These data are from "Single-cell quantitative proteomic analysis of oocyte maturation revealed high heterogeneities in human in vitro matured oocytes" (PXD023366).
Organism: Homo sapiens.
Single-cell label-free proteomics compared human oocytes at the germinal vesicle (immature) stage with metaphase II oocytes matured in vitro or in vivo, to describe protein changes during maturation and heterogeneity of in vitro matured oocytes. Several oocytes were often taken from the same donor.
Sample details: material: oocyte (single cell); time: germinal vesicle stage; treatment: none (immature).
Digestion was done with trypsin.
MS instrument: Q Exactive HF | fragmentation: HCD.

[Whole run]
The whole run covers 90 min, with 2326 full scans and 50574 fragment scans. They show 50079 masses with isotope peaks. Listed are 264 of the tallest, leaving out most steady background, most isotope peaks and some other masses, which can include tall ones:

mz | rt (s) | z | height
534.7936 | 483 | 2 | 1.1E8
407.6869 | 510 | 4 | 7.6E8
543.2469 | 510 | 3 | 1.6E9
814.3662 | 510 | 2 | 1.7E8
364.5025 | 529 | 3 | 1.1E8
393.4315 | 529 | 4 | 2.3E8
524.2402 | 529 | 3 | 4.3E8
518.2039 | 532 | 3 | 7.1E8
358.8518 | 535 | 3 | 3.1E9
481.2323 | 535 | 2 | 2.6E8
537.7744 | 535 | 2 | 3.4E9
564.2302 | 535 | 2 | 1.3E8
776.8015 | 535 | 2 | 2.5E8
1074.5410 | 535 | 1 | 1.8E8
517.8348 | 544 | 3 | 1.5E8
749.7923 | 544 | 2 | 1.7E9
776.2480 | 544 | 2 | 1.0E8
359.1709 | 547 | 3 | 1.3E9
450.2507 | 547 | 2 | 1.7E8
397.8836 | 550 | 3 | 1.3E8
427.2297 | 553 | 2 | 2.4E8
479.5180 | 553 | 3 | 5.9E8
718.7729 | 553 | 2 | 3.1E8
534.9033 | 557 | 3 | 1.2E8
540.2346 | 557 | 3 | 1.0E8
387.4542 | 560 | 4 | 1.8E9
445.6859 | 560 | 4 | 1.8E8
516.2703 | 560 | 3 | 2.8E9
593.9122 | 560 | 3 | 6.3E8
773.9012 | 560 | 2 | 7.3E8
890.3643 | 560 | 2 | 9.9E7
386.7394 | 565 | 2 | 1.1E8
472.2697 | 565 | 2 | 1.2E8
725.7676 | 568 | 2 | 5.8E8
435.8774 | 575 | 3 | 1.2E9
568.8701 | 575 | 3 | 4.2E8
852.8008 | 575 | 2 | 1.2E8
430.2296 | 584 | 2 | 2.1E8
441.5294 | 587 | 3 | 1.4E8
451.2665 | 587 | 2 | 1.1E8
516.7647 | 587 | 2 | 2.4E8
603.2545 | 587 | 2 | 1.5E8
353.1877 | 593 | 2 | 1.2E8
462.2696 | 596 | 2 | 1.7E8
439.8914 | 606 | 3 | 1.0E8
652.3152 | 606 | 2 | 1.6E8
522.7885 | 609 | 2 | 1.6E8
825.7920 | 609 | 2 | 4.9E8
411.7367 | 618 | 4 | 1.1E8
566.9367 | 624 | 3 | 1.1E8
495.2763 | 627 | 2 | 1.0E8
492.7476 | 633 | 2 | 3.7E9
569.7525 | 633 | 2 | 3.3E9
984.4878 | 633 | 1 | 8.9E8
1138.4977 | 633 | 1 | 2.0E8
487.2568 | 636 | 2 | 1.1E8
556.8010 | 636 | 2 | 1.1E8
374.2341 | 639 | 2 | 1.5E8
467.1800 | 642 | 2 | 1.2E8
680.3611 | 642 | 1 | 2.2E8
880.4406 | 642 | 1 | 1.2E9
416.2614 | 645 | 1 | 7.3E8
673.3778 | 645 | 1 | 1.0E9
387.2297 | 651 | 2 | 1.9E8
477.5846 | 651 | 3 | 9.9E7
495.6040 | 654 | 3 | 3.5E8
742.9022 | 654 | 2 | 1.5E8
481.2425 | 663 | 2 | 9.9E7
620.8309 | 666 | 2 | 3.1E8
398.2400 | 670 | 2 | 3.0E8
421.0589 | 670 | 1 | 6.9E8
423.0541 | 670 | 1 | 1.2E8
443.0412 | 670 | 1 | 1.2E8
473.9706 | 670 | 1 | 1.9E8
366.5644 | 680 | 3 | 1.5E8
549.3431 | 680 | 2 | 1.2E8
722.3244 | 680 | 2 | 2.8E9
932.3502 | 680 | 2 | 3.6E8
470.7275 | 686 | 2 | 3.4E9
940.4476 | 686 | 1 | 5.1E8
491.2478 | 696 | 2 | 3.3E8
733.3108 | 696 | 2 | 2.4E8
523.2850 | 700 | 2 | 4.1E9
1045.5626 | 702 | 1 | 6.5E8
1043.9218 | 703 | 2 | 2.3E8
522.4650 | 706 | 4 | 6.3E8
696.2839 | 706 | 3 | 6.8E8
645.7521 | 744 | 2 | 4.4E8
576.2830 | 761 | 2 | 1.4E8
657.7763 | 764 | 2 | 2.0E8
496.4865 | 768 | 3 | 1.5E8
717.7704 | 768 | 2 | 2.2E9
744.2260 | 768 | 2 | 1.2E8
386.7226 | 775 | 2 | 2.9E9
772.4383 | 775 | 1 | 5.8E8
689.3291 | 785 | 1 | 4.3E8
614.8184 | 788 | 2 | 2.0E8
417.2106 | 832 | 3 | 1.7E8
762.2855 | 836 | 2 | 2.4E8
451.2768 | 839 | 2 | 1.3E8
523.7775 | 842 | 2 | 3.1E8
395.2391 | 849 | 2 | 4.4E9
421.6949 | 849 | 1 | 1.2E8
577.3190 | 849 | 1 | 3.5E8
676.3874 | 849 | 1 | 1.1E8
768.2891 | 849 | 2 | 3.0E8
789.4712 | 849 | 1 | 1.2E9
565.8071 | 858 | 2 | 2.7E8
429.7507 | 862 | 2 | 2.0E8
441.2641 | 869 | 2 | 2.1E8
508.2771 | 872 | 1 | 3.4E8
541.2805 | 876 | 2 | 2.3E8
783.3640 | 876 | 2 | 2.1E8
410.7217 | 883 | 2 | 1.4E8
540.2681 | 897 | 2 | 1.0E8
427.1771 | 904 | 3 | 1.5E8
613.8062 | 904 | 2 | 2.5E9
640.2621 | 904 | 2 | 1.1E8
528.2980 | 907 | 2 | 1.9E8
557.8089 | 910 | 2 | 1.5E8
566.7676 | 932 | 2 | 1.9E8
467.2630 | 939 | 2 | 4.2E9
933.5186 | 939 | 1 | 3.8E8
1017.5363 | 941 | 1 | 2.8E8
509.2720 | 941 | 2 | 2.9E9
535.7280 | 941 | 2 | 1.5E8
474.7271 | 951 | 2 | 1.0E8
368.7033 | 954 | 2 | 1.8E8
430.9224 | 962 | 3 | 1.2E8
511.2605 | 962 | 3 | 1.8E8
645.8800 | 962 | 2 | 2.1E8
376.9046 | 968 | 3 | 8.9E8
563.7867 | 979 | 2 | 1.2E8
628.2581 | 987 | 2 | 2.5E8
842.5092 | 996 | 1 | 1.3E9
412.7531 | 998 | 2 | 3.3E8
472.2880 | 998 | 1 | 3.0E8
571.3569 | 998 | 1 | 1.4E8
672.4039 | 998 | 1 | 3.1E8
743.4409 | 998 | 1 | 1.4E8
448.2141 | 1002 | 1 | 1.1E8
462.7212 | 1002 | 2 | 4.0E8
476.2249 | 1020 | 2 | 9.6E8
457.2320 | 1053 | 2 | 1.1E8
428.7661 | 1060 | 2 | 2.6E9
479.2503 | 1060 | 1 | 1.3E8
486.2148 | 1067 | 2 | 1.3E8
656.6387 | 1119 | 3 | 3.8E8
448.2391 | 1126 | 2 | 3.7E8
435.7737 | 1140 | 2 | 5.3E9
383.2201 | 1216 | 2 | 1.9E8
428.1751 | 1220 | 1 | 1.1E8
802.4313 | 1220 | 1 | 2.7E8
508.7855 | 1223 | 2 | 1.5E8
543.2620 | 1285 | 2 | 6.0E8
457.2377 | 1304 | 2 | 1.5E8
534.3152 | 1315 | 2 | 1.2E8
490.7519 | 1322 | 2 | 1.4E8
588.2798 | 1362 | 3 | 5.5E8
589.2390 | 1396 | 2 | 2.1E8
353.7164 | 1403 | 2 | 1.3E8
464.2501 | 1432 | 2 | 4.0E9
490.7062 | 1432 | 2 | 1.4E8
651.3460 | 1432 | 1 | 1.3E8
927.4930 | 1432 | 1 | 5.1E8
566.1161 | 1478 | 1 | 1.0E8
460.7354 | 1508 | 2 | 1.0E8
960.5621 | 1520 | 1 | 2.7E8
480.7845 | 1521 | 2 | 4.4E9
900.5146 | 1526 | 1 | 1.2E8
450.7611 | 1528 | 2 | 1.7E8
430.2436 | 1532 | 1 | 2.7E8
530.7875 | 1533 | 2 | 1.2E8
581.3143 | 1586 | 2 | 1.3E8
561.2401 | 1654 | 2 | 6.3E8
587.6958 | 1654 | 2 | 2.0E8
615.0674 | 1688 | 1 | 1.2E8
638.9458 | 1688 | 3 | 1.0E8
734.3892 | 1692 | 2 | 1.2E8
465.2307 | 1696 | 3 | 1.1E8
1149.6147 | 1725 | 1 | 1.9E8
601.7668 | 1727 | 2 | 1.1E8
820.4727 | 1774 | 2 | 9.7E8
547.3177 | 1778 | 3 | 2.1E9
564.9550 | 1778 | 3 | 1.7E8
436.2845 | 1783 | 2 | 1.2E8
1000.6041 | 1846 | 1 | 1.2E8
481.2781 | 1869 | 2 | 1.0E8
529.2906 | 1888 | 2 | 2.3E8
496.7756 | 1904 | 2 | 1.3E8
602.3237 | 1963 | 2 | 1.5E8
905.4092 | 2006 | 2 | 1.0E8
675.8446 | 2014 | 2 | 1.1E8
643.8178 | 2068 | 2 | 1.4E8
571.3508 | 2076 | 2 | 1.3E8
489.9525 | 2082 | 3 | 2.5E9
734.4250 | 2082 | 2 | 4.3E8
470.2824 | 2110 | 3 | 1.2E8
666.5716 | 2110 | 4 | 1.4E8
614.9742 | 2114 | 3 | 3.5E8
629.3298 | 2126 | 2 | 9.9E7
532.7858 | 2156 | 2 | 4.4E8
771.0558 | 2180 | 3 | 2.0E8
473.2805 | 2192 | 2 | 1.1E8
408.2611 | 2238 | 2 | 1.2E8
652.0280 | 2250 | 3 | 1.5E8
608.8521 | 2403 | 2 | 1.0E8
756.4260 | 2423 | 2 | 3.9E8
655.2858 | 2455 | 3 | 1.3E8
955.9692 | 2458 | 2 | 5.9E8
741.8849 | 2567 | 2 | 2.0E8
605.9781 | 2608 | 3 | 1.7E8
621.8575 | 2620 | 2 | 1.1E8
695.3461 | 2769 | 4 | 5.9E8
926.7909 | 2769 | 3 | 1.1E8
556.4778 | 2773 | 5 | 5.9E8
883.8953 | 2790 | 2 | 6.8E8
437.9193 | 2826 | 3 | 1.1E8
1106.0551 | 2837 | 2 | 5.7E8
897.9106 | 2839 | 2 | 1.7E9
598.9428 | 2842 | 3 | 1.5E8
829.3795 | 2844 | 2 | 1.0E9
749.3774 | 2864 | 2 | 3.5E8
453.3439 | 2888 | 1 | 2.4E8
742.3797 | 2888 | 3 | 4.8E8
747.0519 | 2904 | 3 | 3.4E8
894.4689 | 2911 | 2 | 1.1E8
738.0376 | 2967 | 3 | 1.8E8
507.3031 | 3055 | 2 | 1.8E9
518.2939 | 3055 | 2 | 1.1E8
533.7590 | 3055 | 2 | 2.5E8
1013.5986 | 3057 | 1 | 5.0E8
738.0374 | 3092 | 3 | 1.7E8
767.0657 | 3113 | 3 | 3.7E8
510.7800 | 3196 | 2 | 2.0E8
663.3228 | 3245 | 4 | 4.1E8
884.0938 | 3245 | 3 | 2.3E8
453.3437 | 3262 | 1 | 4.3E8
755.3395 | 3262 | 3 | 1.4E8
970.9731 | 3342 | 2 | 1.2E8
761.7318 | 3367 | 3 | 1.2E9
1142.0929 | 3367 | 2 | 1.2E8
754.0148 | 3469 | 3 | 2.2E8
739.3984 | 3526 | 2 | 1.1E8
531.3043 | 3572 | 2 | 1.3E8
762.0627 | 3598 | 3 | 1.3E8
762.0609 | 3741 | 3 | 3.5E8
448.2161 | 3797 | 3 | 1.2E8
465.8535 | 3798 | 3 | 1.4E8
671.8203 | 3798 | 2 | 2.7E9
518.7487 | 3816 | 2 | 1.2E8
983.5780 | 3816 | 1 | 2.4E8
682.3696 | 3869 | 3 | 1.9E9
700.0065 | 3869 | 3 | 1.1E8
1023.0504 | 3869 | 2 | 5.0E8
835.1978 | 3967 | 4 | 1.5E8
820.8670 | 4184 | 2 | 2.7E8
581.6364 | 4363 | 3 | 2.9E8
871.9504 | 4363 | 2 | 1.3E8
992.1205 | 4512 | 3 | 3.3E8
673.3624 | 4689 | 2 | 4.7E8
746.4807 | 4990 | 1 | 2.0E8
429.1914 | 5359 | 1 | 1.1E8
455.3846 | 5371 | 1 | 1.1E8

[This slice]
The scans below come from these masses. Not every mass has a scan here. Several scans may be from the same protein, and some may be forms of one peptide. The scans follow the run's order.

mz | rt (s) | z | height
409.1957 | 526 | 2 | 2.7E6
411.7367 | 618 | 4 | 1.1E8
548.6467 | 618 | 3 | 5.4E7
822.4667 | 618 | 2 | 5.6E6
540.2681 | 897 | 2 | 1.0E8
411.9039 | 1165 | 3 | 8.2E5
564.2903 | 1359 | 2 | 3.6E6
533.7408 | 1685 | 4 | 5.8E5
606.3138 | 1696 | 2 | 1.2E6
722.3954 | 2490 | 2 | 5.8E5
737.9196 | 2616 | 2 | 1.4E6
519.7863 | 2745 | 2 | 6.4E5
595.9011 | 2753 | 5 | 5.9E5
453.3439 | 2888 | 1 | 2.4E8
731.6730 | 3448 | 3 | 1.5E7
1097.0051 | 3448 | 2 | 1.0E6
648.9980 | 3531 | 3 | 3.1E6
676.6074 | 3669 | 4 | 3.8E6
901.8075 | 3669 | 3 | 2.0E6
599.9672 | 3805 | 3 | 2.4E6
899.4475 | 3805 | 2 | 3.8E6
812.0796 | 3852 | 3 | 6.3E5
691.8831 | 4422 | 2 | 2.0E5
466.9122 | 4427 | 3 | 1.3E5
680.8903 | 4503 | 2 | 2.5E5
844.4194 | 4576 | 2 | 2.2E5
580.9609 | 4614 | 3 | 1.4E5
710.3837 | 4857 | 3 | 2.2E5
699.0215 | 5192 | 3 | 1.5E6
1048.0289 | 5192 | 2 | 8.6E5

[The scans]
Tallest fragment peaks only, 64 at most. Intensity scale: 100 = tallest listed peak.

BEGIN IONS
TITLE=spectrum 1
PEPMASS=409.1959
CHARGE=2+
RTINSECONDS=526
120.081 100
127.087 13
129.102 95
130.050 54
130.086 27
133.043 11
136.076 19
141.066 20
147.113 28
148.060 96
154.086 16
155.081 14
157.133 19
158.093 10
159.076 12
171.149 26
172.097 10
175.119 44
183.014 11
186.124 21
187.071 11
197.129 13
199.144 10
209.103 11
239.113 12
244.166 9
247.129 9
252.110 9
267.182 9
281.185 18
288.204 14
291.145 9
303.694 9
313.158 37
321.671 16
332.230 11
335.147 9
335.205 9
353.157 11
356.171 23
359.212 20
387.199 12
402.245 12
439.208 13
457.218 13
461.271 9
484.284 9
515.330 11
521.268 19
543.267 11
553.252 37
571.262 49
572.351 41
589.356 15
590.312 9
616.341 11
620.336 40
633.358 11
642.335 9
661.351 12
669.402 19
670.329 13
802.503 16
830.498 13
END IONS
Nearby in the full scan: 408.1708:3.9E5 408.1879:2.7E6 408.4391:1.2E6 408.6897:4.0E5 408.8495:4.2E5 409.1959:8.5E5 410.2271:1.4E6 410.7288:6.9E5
Peak assignments: 120.081 F immonium | 130.050 y1-H2O | 148.060 y1 | 247.129 y2 | 335.147 internal HTN-H2O | 353.157 internal HTN | 356.171 b3 | 439.208 b4-H2O | 457.218 b4 | 543.267 a5 | 553.252 b5-H2O | 571.262 b5 | 642.335 a6 | 670.329 b6
Likeliest peptide: FAHTNVE
Match probability: 0.90
Source protein: Protein disulfide-isomerase A3 (PDIA3, P30101)

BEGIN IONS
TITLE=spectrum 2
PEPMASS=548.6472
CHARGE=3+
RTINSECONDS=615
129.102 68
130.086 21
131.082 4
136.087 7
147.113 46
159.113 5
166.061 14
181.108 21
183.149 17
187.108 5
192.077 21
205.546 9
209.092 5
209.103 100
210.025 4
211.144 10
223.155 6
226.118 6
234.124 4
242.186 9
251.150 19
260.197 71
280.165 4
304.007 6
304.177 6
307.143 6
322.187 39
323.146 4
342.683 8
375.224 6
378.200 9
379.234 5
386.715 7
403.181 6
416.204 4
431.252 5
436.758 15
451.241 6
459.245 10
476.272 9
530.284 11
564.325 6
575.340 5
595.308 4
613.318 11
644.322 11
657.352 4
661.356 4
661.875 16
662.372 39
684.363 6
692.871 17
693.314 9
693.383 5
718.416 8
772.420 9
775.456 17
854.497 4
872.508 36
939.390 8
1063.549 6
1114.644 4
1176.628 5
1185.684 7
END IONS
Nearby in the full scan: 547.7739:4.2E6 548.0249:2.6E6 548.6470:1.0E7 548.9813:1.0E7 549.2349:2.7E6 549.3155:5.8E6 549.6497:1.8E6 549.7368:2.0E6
Peak assignments: 129.102 y1-H2O | 130.086 y1-NH3 | 147.113 y1 | 159.113 internal SV-CO | 181.108 a2 | 183.149 internal PL-CO | 187.108 internal SV | 209.103 b2 | 211.144 internal PL | 223.155 internal HL-CO | 242.186 y2-H2O | 251.150 internal HL | 260.197 y2 | 304.177 b3-H2O | 322.187 b3 | 323.146 internal HAN | 375.224 y3 | 378.200 b7-NH3^2 | 386.715 b7^2 | 403.181 internal SVTD | 431.252 a4 | 436.758 y8^2 | 451.241 internal HANK | 459.245 b4 | 476.272 y4 | 530.284 b5 | 575.340 y5 | 613.318 internal PLSVTD | 644.322 b6 | 661.875 y12^2 | 662.372 y6 | 684.363 b13-NH3^2 | 692.871 b13^2 | 718.416 y13^2 | 772.420 b7 | 775.456 y7 | 854.497 y8-H2O | 872.508 y8 | 1114.644 y10 | 1185.684 y11
Likeliest peptide: AHLHANKPLSVTDLK
Match probability: 0.99
Source protein: NACHT, LRR and PYD domains-containing protein 7 (NLRP7, Q8WX94)

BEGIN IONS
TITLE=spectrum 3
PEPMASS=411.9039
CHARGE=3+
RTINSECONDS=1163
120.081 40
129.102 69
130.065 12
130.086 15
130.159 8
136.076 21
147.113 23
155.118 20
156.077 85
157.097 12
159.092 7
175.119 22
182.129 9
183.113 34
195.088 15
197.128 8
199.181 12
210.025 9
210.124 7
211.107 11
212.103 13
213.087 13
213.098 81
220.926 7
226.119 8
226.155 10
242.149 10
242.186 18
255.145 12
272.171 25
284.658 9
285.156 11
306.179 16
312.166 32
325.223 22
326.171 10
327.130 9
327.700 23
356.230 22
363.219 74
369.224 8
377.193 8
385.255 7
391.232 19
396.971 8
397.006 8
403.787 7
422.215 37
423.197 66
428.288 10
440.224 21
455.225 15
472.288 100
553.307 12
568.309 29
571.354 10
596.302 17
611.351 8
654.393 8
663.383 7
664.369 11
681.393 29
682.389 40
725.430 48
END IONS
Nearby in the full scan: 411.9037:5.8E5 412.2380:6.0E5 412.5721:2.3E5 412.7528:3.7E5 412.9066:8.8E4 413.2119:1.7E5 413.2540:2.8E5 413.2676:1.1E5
Peak assignments: 156.077 y1 | 195.088 y2-H2O | 212.103 y4-NH3^2 | 213.098 y2 | 242.186 b2 | 284.658 b5^2 | 285.156 internal QVG | 312.166 y3 | 326.171 internal PDL | 327.130 internal NPD | 356.230 b3 | 422.215 y4-H2O | 423.197 y4-NH3 | 440.224 y4 | 455.225 internal KNPD | 553.307 y5 | 568.309 b5 | 663.383 b6-H2O | 664.369 b6-NH3 | 681.393 b6
Likeliest peptide: LKNPDLIQVGH
Match probability: 0.99
Source protein: NACHT, LRR and PYD domains-containing protein 7 (NLRP7, Q8WX94)

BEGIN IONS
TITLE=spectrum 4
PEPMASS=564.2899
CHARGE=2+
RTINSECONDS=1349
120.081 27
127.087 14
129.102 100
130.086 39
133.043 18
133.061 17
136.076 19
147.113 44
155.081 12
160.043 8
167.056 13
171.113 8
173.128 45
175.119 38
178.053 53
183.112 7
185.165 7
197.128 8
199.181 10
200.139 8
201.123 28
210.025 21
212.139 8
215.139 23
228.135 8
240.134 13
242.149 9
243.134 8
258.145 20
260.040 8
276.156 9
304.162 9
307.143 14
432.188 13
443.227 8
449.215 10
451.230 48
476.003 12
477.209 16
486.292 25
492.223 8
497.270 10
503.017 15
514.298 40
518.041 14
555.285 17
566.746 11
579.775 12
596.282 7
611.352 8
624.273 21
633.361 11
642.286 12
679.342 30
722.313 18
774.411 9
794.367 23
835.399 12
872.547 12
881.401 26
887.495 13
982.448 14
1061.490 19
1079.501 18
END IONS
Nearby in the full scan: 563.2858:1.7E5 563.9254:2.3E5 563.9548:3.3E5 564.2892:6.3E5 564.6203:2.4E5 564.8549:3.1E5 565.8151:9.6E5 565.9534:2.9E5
Peak assignments: 120.081 F immonium | 129.102 y1-H2O | 130.086 y1-NH3 | 147.113 y1 | 215.139 a2 | 243.134 b2 | 258.145 y2-H2O | 276.156 y2 | 443.227 y7^2 | 477.209 b4-H2O | 486.292 y4 | 555.285 prec-H2O^2 | 624.273 b5-H2O | 633.361 y5 | 642.286 b5
Likeliest peptide: ELDHFPLEK
Match probability: 0.99
Source protein: Ferrochelatase, mitochondrial (FECH, P22830)
Probable second peptide in the scan: KTVQGPPTSDDIFER/3 at m/z 563.95, with 175.119 y1 | 304.162 y2 | 451.230 y3 | 514.298 b5 | 611.352 b6 | 679.342 y5 | 794.367 y6 | 881.401 y7 | 982.448 y8 | 1079.501 y9

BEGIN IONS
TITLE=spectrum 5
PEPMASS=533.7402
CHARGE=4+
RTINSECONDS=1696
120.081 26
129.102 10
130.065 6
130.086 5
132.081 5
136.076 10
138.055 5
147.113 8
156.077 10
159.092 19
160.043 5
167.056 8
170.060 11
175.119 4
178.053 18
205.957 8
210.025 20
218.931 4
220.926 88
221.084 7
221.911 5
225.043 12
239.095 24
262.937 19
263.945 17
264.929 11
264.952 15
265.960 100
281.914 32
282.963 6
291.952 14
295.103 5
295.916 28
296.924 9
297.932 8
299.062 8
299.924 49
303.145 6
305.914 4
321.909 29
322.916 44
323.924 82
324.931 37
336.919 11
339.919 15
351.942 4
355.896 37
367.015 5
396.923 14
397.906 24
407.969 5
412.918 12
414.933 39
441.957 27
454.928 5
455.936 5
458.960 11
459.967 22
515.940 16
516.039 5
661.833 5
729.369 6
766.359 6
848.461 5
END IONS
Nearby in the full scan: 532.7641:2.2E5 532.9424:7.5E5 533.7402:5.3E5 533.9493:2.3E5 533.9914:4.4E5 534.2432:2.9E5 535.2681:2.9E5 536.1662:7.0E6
Peak assignments: 120.081 F immonium | 129.102 y1-H2O | 130.086 y1-NH3 | 147.113 y1 | 159.092 W immonium | 661.833 y11^2 | 729.369 y6
Likeliest peptide: WDC(+57.02)SNFTNQHLGTHTWK
Match probability: 0.60
Next best: something unlisted [0.40]
Source protein: F-box/WD repeat-containing protein 12 (FBXW12, Q6X9E4), if the peptide is right

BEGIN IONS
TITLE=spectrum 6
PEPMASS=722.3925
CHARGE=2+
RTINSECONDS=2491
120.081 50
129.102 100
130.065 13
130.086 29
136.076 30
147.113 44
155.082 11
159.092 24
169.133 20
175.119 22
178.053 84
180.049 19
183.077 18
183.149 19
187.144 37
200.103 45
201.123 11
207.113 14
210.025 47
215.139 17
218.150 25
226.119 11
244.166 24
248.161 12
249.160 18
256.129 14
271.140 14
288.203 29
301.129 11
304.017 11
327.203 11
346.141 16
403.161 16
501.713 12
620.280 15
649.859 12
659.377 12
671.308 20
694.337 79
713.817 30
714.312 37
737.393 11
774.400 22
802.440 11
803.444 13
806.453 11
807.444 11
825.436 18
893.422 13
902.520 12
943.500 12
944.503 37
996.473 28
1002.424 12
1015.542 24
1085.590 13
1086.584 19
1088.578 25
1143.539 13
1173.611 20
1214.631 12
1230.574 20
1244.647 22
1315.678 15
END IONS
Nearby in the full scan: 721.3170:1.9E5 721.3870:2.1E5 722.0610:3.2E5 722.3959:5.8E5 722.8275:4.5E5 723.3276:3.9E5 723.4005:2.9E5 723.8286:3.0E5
Peak assignments: 120.081 F immonium | 129.102 y1-H2O | 130.086 y1-NH3 | 147.113 y1 | 248.161 y2 | 825.436 y7 | 1085.590 y9 | 1214.631 y10 | 1315.678 y11
Likeliest peptide: KTEFITFDLTTK
Match probability: 0.90
Source protein: F-box/WD repeat-containing protein 12 (FBXW12, Q6X9E4)

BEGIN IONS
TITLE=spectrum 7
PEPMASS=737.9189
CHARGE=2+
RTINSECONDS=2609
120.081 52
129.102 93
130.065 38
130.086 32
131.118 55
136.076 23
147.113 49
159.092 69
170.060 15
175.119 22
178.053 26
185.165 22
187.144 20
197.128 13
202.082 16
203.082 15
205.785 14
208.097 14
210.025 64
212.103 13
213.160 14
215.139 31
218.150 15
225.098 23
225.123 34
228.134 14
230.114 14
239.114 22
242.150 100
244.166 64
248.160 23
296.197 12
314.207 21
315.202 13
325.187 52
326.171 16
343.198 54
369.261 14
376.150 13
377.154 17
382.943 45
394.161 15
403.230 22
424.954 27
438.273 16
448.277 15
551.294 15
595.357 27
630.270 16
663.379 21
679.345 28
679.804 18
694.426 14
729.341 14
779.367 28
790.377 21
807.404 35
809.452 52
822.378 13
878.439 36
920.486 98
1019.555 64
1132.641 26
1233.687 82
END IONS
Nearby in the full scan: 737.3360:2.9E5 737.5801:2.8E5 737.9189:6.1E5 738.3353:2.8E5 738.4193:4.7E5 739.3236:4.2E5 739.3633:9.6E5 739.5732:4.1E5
Peak assignments: 129.102 y1-H2O | 130.086 y1-NH3 | 147.113 y1 | 225.123 b2-NH3 | 242.150 b2 | 248.160 y2 | 296.197 internal TLV-H2O | 314.207 internal TLV | 315.202 a3 | 325.187 b3-H2O | 326.171 b3-NH3 | 343.198 b3 | 438.273 b4-H2O | 448.277 y4 | 679.345 y6 | 790.377 y7-NH3 | 807.404 y7 | 920.486 y8 | 1019.555 y9 | 1132.641 y10 | 1233.687 y11
Likeliest peptide: LQTLVLQQCSITK
Match probability: 0.99
Source protein: NACHT, LRR and PYD domains-containing protein 7 (NLRP7, Q8WX94)

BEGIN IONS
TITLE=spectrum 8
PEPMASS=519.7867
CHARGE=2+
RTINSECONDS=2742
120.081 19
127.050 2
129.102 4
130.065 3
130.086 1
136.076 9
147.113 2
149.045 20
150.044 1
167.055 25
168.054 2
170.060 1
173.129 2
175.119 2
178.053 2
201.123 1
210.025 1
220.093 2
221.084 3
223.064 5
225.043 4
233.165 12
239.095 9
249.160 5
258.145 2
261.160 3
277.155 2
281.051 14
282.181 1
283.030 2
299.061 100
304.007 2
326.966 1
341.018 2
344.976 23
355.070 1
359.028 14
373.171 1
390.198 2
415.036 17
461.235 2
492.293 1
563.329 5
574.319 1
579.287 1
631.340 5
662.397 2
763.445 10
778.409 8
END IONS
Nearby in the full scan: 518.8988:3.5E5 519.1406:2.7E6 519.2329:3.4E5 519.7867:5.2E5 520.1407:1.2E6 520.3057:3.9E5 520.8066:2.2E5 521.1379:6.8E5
Peak assignments: 120.081 F immonium | 129.102 y1-H2O | 130.086 y1-NH3 | 147.113 y1 | 233.165 a2 | 258.145 y2-H2O | 261.160 b2 | 373.171 y3-NH3 | 390.198 y3 | 461.235 y4 | 574.319 y5 | 631.340 y6 | 778.409 y7
Likeliest peptide: FLFGLANEK
Match probability: 0.98
Source protein: NACHT, LRR and PYD domains-containing protein 7 (NLRP7, Q8WX94)

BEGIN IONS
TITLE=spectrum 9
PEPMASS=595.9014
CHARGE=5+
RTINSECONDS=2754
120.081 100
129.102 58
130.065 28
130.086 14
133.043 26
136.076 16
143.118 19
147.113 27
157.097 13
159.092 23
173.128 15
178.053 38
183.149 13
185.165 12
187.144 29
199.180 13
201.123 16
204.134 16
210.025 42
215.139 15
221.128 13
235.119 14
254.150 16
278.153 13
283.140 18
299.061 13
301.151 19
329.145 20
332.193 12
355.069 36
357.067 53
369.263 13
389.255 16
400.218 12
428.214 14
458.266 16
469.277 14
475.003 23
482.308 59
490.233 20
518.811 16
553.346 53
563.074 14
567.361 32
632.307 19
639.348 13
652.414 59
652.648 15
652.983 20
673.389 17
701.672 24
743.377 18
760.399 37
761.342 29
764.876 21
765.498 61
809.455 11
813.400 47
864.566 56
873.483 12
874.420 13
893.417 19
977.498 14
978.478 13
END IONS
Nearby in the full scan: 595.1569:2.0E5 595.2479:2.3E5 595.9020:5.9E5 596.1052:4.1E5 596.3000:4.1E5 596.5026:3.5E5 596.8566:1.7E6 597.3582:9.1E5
Peak assignments: 120.081 F immonium | 129.102 y1-H2O | 130.086 y1-NH3 | 133.043 C(cam) immonium | 147.113 y1 | 204.134 y2 | 332.193 y3 | 389.255 b3 | 458.266 y8^2 | 652.648 y17^3 | 652.983 y17^3 iso1 | 673.389 y6 | 701.672 y18^3 | 743.377 b6-NH3 | 760.399 b6 | 764.876 y13^2 | 813.400 y14^2 | 873.483 b7 | 893.417 y15^2 | 978.478 y17^2
Likeliest peptide: KFIQENIFGIC(+57.02)PHMTEDNKDLIQGK
Match probability: 0.99
Source protein: Protein disulfide-isomerase A3 (PDIA3, P30101)
Probable second peptide in the scan: GDGVVLVAPPLR/2 at m/z 596.86, with 329.145 b4 | 428.214 b5 | 482.308 y4 | 553.346 y5 | 652.414 y6 | 765.498 y7 | 864.566 y8

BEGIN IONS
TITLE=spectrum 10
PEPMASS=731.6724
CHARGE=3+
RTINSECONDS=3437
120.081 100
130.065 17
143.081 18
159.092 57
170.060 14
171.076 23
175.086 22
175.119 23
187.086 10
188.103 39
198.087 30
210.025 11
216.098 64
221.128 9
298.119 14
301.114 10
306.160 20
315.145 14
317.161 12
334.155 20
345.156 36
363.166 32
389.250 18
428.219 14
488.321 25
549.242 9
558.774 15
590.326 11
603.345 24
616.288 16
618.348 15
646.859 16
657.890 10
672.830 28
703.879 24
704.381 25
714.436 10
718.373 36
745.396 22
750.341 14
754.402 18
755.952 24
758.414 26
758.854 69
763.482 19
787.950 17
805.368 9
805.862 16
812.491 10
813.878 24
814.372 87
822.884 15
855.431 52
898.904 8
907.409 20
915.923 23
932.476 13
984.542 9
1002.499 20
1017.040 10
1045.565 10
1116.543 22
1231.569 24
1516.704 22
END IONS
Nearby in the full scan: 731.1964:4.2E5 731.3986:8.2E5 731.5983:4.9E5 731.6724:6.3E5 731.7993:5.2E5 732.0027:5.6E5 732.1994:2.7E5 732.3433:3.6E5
Peak assignments: 120.081 F immonium | 159.092 W immonium | 175.119 y1 | 188.103 a2 | 198.087 b2-H2O | 216.098 b2 | 301.114 internal QGD | 306.160 internal FW-CO | 315.145 internal WQ | 334.155 internal FW | 345.156 b3-H2O | 363.166 b3 | 389.250 y3 | 428.219 y7^2 | 488.321 y4 | 549.242 b4 | 558.774 y9^2 | 603.345 y5 | 616.288 y10^2 | 672.830 y11^2 | 718.373 y6 | 750.341 y13-NH3^2 | 758.854 y13^2 | 813.878 y14-H2O^2 | 814.372 y14-NH3^2 | 822.884 y14^2 | 855.431 y7 | 907.409 y15-NH3^2 | 915.923 y15^2 | 1002.499 y8 | 1116.543 y9 | 1231.569 y10 | 1516.704 y13
Likeliest peptide: NTFWQGDIDNFHDDVTLR
Match probability: 0.99
Source protein: NACHT, LRR and PYD domains-containing protein 7 (NLRP7, Q8WX94)

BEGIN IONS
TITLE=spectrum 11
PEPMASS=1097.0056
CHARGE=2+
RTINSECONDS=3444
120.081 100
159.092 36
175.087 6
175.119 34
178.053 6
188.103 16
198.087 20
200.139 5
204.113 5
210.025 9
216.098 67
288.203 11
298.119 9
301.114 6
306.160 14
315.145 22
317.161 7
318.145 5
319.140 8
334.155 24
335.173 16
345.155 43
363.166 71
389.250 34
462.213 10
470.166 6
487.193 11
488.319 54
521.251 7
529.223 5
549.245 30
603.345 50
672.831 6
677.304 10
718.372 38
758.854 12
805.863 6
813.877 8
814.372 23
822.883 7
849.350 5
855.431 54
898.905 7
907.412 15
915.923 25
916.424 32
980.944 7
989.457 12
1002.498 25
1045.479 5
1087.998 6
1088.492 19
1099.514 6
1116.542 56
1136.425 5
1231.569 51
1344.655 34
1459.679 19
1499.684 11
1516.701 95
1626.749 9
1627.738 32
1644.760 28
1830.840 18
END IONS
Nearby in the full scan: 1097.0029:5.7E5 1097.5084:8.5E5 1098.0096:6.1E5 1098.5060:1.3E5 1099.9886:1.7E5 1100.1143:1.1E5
Same neutral mass as scan 10, at another charge and at about the same time. Recurring here: scan 10's y8, y9, y10, y11^2, y13, y13^2, y14^2 and y15^2.
Peak assignments: 120.081 F immonium | 159.092 W immonium | 175.119 y1 | 188.103 a2 | 198.087 b2-H2O | 216.098 b2 | 288.203 y2 | 301.114 internal QGD | 306.160 internal FW-CO | 315.145 internal WQ | 334.155 internal FW | 335.173 a3 | 345.155 b3-H2O | 363.166 b3 | 389.250 y3 | 462.213 internal FWQ | 487.193 internal WQGD | 488.319 y4 | 521.251 a4 | 549.245 b4 | 603.345 y5 | 672.831 y11^2 | 677.304 b5 | 718.372 y6 | 758.854 y13^2 | 813.877 y14-H2O^2 | 814.372 y14-NH3^2 | 822.883 y14^2 | 849.350 b7 | 855.431 y7 | 907.412 y15-NH3^2 | 915.923 y15^2 | 916.424 y15^2 iso1 | 980.944 y16-NH3^2 | 989.457 y16^2 | 1002.498 y8 | 1087.998 prec-H2O^2 | 1088.492 prec-NH3^2 | 1099.514 y9-NH3 | 1116.542 y9 | 1231.569 y10 | 1344.655 y11 | 1459.679 y12 | 1499.684 y13-NH3 | 1516.701 y13 | 1626.749 y14-H2O | 1627.738 y14-NH3 | 1644.760 y14 | 1830.840 y15
Likeliest peptide: NTFWQGDIDNFHDDVTLR
Match probability: 0.99
Source protein: NACHT, LRR and PYD domains-containing protein 7 (NLRP7, Q8WX94)

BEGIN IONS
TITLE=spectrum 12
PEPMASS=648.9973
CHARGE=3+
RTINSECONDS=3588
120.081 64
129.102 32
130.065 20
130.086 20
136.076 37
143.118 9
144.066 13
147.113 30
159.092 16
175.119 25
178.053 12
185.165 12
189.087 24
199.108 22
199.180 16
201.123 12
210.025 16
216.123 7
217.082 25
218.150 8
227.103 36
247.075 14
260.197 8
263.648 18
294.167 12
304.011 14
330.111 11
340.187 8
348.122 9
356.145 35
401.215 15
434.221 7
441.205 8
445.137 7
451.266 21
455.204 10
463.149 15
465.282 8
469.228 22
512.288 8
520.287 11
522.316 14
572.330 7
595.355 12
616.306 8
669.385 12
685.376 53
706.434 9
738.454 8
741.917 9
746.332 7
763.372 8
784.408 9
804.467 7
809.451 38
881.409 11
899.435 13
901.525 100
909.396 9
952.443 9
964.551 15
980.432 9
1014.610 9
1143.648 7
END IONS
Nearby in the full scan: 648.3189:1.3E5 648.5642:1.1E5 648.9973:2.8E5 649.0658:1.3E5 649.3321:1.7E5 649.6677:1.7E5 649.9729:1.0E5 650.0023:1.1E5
Peak assignments: 120.081 F immonium | 175.119 y1 | 189.087 a2 | 217.082 b2 | 330.111 b3-H2O | 340.187 internal LPE | 348.122 b3 | 356.145 internal PEE | 445.137 b4-H2O | 451.266 y8^2 | 463.149 b4 | 469.228 internal LPEE | 520.287 y4 | 572.330 y10^2 | 685.376 y12^2 | 741.917 y13^2 | 804.467 y7 | 901.525 y8 | 1014.610 y9 | 1143.648 y10
Likeliest peptide: DTMDLPEELPGVKPFTR
Match probability: 0.99
Source protein: Methylmalonyl-CoA mutase, mitochondrial (MMUT, P22033)

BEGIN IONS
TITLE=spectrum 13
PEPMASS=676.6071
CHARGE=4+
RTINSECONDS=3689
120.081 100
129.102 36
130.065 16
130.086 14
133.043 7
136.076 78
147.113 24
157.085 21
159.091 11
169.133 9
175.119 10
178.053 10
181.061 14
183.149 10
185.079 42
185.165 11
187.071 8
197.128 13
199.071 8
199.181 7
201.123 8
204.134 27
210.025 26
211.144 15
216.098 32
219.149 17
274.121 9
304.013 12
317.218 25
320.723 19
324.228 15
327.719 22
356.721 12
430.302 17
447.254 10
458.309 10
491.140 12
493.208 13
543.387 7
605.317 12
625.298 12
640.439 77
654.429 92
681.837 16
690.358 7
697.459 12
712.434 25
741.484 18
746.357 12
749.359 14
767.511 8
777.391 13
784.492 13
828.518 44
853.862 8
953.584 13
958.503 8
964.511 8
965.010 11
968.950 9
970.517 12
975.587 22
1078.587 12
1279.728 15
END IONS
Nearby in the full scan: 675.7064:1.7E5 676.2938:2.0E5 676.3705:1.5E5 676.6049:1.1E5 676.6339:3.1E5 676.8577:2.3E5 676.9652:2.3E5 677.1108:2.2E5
Peak assignments: 120.081 F immonium | 175.119 y1 | 327.719 y6^2 | 458.309 y4 | 625.298 b11^2 | 654.429 y6 | 681.837 b12^2 | 746.357 b13^2 | 767.511 y7 | 953.584 y9 | 968.950 b18^2
Likeliest peptide: KTFSHELSDFGLESTAGEIPVVAIR
Match probability: 0.90
Source protein: Protein disulfide-isomerase A3 (PDIA3, P30101)

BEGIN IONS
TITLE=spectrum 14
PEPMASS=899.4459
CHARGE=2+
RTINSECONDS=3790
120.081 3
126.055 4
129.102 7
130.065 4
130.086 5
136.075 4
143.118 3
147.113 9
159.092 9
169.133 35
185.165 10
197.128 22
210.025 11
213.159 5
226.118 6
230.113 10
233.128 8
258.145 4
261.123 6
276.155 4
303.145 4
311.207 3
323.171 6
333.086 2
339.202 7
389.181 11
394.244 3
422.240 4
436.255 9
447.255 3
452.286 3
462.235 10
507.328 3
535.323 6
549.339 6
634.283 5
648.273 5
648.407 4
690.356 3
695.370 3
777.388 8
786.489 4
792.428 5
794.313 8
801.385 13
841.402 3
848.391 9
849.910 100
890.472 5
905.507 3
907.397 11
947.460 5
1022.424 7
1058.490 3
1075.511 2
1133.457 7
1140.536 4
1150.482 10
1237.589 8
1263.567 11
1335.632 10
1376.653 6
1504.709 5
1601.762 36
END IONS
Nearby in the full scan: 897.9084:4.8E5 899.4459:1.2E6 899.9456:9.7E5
Peak assignments: 129.102 y1-H2O | 130.086 y1-NH3 | 147.113 y1 | 159.092 W immonium | 169.133 a2 | 197.128 b2 | 226.118 internal PGA | 258.145 y2-H2O | 276.155 y2 | 323.171 internal PPGA | 333.086 internal C(+57.02)GD | 339.202 internal PGAL | 394.244 a5 | 422.240 b5 | 436.255 internal PPGAL | 452.286 internal PGALI | 462.235 y3 | 507.328 a6 | 535.323 b6 | 549.339 internal PPGALI | 634.283 y5 | 648.407 b7 | 794.313 y6 | 801.385 y14^2 | 841.402 y15-NH3^2 | 849.910 y15^2 | 907.397 y7 | 1022.424 y8 | 1133.457 y9-NH3 | 1150.482 y9 | 1263.567 y10 | 1376.653 y11 | 1504.709 y13 | 1601.762 y14
Likeliest peptide: VPPGALIQDIC(+57.02)GDWEK
Match probability: 0.99
Source protein: NACHT, LRR and PYD domains-containing protein 7 (NLRP7, Q8WX94)

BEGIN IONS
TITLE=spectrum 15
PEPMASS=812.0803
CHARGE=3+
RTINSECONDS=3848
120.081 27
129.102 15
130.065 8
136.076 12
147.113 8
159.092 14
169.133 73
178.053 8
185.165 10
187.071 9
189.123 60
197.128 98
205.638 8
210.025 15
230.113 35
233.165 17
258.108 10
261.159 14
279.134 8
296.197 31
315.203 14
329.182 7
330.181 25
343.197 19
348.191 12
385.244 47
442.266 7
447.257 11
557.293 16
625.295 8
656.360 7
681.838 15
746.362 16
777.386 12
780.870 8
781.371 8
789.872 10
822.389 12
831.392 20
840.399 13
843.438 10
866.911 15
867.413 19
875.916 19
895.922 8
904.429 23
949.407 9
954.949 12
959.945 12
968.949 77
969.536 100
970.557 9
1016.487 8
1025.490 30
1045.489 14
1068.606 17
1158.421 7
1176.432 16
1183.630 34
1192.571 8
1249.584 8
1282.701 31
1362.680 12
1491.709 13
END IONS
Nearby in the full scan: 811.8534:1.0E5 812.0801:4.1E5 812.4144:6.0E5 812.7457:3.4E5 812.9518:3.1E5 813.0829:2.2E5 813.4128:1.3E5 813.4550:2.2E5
Against scan 13, the neutral mass is about 269.18 Da lighter. Shared peaks include that scan's b11^2, b12^2, b13^2 and b18^2. Shifted by that mass: scan 13's y4 to 189.123 (y2 here), y6 to 385.244 (y4 here).
Peak assignments: 120.081 F immonium | 189.123 y2 | 230.113 internal TAG | 258.108 internal AGE | 296.197 internal PVV | 385.244 y4 | 625.295 b11^2 | 681.838 b12^2 | 746.362 b13^2 | 780.870 b14-H2O^2 | 781.371 b14-H2O^2 iso1 | 789.872 b14^2 | 831.392 b15-H2O^2 | 840.399 b15^2 | 843.438 b7 | 866.911 b16-H2O^2 | 867.413 b16-H2O^2 iso1 | 875.916 b16^2 | 895.922 b17-NH3^2 | 904.429 b17^2 | 959.945 b18-H2O^2 | 968.949 b18^2 | 1016.487 b19-H2O^2 | 1025.490 b19^2 | 1045.489 b9 | 1192.571 b10 | 1249.584 b11 | 1362.680 b12 | 1491.709 b13
Likeliest peptide: KTFSHELSDFGLESTAGEIPVVA
Match probability: 0.99
Source protein: Protein disulfide-isomerase A3 (PDIA3, P30101)

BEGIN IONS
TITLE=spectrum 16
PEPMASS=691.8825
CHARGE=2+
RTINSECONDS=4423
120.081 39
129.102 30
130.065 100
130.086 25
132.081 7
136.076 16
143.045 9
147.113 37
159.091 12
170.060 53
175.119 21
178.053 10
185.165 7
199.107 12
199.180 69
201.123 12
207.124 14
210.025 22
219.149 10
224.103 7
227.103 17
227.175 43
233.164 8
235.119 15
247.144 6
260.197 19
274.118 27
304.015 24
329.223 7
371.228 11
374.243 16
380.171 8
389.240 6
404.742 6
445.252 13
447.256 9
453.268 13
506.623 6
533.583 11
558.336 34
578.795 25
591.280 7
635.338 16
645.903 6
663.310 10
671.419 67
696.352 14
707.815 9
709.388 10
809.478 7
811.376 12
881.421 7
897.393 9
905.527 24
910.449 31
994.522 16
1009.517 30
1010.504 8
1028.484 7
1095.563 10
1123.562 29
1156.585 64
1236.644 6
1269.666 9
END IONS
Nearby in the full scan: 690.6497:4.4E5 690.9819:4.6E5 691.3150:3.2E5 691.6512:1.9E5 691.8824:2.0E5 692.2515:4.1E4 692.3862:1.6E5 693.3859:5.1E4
Peak assignments: 120.081 F immonium | 129.102 y1-H2O | 130.086 y1-NH3 | 147.113 y1 | 199.180 a2 | 219.149 internal FV-CO | 227.175 b2 | 247.144 internal FV | 260.197 y2 | 371.228 y3-H2O | 374.243 b3 | 389.240 y3 | 578.795 y10^2 | 635.338 y11^2 | 709.388 b6 | 811.376 y7 | 910.449 y8 | 994.522 b9 | 1009.517 y9 | 1095.563 a10 | 1123.562 b10 | 1156.585 y10 | 1236.644 b11 | 1269.666 y11
Likeliest peptide: ILFVVDGLDELK with a sodium ion in place of a proton (+21.982 Da); the site is not settled
Match probability: 0.90
Source protein: NACHT, LRR and PYD domains-containing protein 7 (NLRP7, Q8WX94)

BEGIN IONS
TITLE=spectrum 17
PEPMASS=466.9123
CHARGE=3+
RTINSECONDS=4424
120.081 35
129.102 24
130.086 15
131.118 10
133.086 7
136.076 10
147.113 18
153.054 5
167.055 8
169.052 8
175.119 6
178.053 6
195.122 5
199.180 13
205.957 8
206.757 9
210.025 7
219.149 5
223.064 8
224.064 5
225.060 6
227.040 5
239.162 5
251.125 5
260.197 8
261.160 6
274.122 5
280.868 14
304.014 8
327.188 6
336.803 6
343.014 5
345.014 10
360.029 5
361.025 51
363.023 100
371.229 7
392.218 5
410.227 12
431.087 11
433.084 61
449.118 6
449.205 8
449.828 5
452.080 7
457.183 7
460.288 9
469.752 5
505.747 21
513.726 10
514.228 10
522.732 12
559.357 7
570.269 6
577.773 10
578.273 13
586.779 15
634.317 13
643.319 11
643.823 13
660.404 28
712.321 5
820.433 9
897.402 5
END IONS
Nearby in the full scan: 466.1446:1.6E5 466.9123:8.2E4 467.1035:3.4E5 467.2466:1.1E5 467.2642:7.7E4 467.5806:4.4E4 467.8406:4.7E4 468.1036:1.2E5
Peak assignments: 120.081 F immonium | 129.102 y1-H2O | 130.086 y1-NH3 | 147.113 y1 | 195.122 y3^2 | 199.180 a2 | 260.197 y2 | 371.229 y3-H2O | 577.773 y10-H2O^2 | 578.273 y10-NH3^2 | 586.779 y10^2 | 634.317 y11-H2O^2 | 643.319 y11^2 | 643.823 y11^2 iso1
Likeliest peptide: ILFVVDGLDELK + a potassium ion in place of a proton (+37.956 Da) (site open)
Match probability: 0.40
Next best: something unlisted [0.60]
Source protein: NACHT, LRR and PYD domains-containing protein 7 (NLRP7, Q8WX94), if the peptide is right

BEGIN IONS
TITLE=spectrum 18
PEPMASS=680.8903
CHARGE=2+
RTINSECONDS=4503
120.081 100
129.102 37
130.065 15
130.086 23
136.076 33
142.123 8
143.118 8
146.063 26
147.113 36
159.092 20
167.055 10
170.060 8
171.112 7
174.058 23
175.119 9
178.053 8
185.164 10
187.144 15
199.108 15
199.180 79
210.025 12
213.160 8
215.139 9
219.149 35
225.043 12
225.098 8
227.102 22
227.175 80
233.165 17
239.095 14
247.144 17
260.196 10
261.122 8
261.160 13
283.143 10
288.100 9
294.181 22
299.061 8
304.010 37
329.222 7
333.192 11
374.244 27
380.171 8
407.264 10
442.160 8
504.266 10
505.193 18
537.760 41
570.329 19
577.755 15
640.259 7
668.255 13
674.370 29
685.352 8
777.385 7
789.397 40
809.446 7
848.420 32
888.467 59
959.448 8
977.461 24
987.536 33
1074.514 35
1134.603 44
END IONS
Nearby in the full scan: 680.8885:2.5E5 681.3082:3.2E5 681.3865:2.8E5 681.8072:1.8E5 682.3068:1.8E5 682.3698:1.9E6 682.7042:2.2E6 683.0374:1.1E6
Against scan 16, the neutral mass is about 21.98 Da lighter. The peaks in common include scan 16's b2, b3, y1 and y2. Moved by the same mass: scan 16's y7 to 789.397, y8 to 888.467, y9 to 987.536, y10 to 1134.603.
Peak assignments: 120.081 F immonium | 129.102 y1-H2O | 130.086 y1-NH3 | 143.118 internal GL-CO | 147.113 y1 | 171.112 internal GL | 199.180 a2 | 219.149 internal FV-CO | 227.175 b2 | 233.165 internal LF-CO | 247.144 internal FV | 260.196 y2 | 261.160 internal LF | 374.244 b3 | 504.266 y4 | 674.370 y6 | 789.397 y7 | 888.467 y8 | 987.536 y9 | 1134.603 y10
Likeliest peptide: ILFVVDGLDELK
Match probability: 0.99
Source protein: NACHT, LRR and PYD domains-containing protein 7 (NLRP7, Q8WX94)

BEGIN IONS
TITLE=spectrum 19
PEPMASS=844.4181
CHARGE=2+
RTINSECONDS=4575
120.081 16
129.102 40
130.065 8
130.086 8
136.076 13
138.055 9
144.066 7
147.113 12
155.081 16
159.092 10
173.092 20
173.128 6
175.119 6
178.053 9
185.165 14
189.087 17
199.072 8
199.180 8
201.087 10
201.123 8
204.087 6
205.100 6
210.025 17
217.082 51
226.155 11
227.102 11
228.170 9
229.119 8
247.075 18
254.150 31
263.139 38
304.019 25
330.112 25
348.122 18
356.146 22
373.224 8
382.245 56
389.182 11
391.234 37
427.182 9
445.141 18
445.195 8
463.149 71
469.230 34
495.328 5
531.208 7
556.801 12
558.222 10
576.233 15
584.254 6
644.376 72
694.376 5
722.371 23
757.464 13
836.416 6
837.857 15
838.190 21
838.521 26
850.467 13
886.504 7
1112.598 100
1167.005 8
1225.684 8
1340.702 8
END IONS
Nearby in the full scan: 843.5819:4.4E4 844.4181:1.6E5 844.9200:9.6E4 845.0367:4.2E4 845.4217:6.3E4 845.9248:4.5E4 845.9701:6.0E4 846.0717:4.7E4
Against scan 12, the neutral mass is about 257.15 Da lighter. Recurring here: scan 12's b2, b3 and b4. Moved by the same mass, divided by the ion's charge: that scan's y4 to 263.139 (y2 here), y8 to 644.376 (y6 here), y9 to 757.464 (y7 here), y10 to 886.504 (y8 here), y12^2 to 556.801 (y10^2 here).
Peak assignments: 120.081 F immonium | 155.081 internal PG | 189.087 a2 | 199.072 b2-H2O | 201.123 internal DL-CO | 217.082 b2 | 226.155 internal KP | 227.102 internal PE | 228.170 internal VK | 229.119 internal DL | 247.075 internal MD | 254.150 internal PGV | 263.139 y2 | 330.112 b3-H2O | 348.122 b3 | 356.146 internal PEE | 373.224 y3-H2O | 382.245 internal PGVK | 391.234 y3 | 445.141 b4-H2O | 463.149 b4 | 469.230 internal LPEE | 556.801 y10^2 | 558.222 b5-H2O | 576.233 b5 | 644.376 y6 | 757.464 y7 | 886.504 y8 | 1112.598 y10 | 1225.684 y11 | 1340.702 y12
Likeliest peptide: DTMDLPEELPGVKPF
Match probability: 0.99
Source protein: Methylmalonyl-CoA mutase, mitochondrial (MMUT, P22033)

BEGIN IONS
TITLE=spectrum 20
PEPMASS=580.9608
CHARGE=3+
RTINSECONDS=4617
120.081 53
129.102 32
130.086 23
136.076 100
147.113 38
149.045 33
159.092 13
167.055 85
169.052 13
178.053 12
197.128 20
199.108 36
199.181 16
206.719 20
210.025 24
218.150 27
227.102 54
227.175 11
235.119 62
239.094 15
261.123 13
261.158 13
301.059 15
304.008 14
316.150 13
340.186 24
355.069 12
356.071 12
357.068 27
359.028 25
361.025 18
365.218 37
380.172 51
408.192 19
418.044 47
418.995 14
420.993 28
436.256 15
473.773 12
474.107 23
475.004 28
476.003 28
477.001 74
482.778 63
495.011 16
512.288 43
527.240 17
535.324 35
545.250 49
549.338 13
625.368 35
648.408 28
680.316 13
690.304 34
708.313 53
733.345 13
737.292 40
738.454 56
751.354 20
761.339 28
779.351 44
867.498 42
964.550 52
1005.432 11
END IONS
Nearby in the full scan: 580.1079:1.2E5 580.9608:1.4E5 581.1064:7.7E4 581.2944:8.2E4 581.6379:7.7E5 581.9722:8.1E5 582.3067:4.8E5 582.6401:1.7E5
Against scan 14, the neutral mass is about 57.02 Da lighter. Shared peaks include that scan's b2, b6, b7 and y1. Shifted by that mass: that scan's y6 to 737.292.
Peak assignments: 129.102 y1-H2O | 130.086 y1-NH3 | 147.113 y1 | 159.092 W immonium | 197.128 b2 | 535.324 b6 | 648.408 b7 | 737.292 y6
Likeliest peptide: VPPGALIQDICGDWEK
Match probability: 0.80
Next best: something unlisted [0.20]
Source protein: NACHT, LRR and PYD domains-containing protein 7 (NLRP7, Q8WX94), if the peptide is right

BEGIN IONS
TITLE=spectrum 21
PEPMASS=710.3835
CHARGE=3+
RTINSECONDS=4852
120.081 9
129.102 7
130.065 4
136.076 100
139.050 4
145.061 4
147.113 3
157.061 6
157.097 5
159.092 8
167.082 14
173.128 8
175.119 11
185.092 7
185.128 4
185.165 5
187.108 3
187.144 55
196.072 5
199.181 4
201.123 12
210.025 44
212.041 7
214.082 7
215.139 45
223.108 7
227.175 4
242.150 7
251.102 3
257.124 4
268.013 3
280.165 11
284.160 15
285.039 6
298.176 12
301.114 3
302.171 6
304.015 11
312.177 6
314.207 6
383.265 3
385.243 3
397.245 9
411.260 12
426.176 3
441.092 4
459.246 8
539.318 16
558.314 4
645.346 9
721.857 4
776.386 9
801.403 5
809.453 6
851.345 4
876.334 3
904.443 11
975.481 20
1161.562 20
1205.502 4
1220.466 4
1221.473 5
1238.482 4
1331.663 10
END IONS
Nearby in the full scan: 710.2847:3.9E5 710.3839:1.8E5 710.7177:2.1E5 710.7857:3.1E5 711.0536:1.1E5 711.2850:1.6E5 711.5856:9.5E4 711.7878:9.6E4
Peak assignments: 120.081 F immonium | 159.092 W immonium | 175.119 y1 | 187.144 a2 | 215.139 b2 | 257.124 internal AQG | 284.160 b3-H2O | 302.171 b3 | 312.177 y2 | 314.207 internal LSL | 385.243 internal SLLA | 397.245 b4-H2O | 459.246 y3 | 558.314 y4 | 645.346 y5 | 721.857 y12-NH3^2 | 776.386 y6 | 801.403 y14^2 | 904.443 y7 | 975.481 y8 | 1161.562 y9 | 1331.663 y11
Likeliest peptide: TLSLLAAQGLWAQMSVFHR
Match probability: 0.99
Source protein: NACHT, LRR and PYD domains-containing protein 7 (NLRP7, Q8WX94)

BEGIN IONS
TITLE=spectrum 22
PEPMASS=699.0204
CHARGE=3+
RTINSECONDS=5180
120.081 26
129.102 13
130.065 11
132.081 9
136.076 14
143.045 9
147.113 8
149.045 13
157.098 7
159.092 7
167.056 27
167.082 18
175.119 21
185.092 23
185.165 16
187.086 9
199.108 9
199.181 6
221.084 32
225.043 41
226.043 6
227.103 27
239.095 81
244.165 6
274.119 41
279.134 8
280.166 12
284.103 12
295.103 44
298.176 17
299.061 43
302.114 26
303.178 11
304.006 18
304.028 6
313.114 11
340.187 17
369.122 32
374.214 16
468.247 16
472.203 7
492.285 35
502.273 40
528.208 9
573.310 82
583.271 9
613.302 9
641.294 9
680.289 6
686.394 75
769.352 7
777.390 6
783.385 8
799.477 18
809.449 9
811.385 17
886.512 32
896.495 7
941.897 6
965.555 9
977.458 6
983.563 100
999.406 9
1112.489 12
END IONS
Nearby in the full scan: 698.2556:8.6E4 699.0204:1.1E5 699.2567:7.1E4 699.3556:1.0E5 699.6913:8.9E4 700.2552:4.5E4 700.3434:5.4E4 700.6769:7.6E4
Peak assignments: 157.098 internal PS-CO | 159.092 W immonium | 167.082 internal PS-H2O | 175.119 y1 | 185.092 internal PS | 199.108 internal PE-CO | 227.103 internal PE | 274.119 a2 | 280.166 internal IPS-H2O | 284.103 b2-H2O | 298.176 internal IPS | 302.114 b2 | 303.178 y2 | 340.187 internal PEL | 374.214 y3 | 468.247 internal PELQ | 472.203 internal LQDD | 492.285 y9^2 | 502.273 y4 | 528.208 b4 | 573.310 y5 | 583.271 internal PELQD | 613.302 a5 | 641.294 b5 | 686.394 y6 | 769.352 b6 | 799.477 y7 | 886.512 y8 | 965.555 y9-H2O | 983.563 y9 | 999.406 b8 | 1112.489 b9
Likeliest peptide: DWPELQDDIPSILAQAQR
Match probability: 0.99
Source protein: NACHT, LRR and PYD domains-containing protein 7 (NLRP7, Q8WX94)

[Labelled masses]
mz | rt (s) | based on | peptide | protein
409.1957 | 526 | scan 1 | FAHTNVE | PDIA3
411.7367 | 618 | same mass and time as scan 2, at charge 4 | AHLHANKPLSVTDLK | NLRP7
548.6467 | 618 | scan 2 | AHLHANKPLSVTDLK | NLRP7
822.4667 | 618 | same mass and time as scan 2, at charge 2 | AHLHANKPLSVTDLK | NLRP7
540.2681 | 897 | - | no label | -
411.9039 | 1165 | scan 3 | LKNPDLIQVGH | NLRP7
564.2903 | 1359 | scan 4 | ELDHFPLEK | FECH
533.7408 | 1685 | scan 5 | WDC(+57.02)SNFTNQHLGTHTWK (uncertain) | FBXW12, if the peptide is right
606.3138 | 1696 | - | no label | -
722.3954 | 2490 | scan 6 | KTEFITFDLTTK | FBXW12
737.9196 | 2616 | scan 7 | LQTLVLQQCSITK | NLRP7
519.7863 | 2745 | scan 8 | FLFGLANEK | NLRP7
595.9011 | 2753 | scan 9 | KFIQENIFGIC(+57.02)PHMTEDNKDLIQGK | PDIA3
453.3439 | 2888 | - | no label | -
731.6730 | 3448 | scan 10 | NTFWQGDIDNFHDDVTLR | NLRP7
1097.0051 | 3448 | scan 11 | NTFWQGDIDNFHDDVTLR | NLRP7
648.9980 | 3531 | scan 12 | DTMDLPEELPGVKPFTR | MMUT
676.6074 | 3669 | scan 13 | KTFSHELSDFGLESTAGEIPVVAIR | PDIA3
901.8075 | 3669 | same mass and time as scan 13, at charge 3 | KTFSHELSDFGLESTAGEIPVVAIR | PDIA3
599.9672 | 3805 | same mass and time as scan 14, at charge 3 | VPPGALIQDIC(+57.02)GDWEK | NLRP7
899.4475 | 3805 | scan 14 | VPPGALIQDIC(+57.02)GDWEK | NLRP7
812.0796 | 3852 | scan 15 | KTFSHELSDFGLESTAGEIPVVA | PDIA3
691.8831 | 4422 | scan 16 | ILFVVDGLDELK plus a sodium ion in place of a proton (+21.982 Da), site not determined | NLRP7
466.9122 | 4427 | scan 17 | ILFVVDGLDELK + a potassium ion in place of a proton (+37.956 Da) (site open) (only a guess) | NLRP7, if the peptide is right
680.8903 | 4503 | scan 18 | ILFVVDGLDELK | NLRP7
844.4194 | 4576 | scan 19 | DTMDLPEELPGVKPF | MMUT
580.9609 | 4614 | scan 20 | VPPGALIQDICGDWEK (uncertain) | NLRP7, if the peptide is right
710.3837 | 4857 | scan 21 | TLSLLAAQGLWAQMSVFHR | NLRP7
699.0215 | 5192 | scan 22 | DWPELQDDIPSILAQAQR | NLRP7
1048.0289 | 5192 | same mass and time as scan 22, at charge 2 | DWPELQDDIPSILAQAQR | NLRP7

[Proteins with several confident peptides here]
- Scans 1, 9, 13 and 15: 4 peptides of Protein disulfide-isomerase A3 (PDIA3, P30101). These scans cover residues 184-190, 234-258 and 305-329 of its 505 residues.
- Scans 2, 3, 7, 8, 10, 11, 14, 16, 18, 21 and 22: 9 peptides of NACHT, LRR and PYD domains-containing protein 7 (NLRP7, Q8WX94). These scans cover residues 136-153, 230-275, 414-432, 510-529, 555-569 and 877-889 of its 980 residues. Scans 17 and 20 may belong here too.
- Scans 12 and 19: 2 peptides of Methylmalonyl-CoA mutase, mitochondrial (MMUT, P22033). These scans cover residues 77-93 of its 750 residues.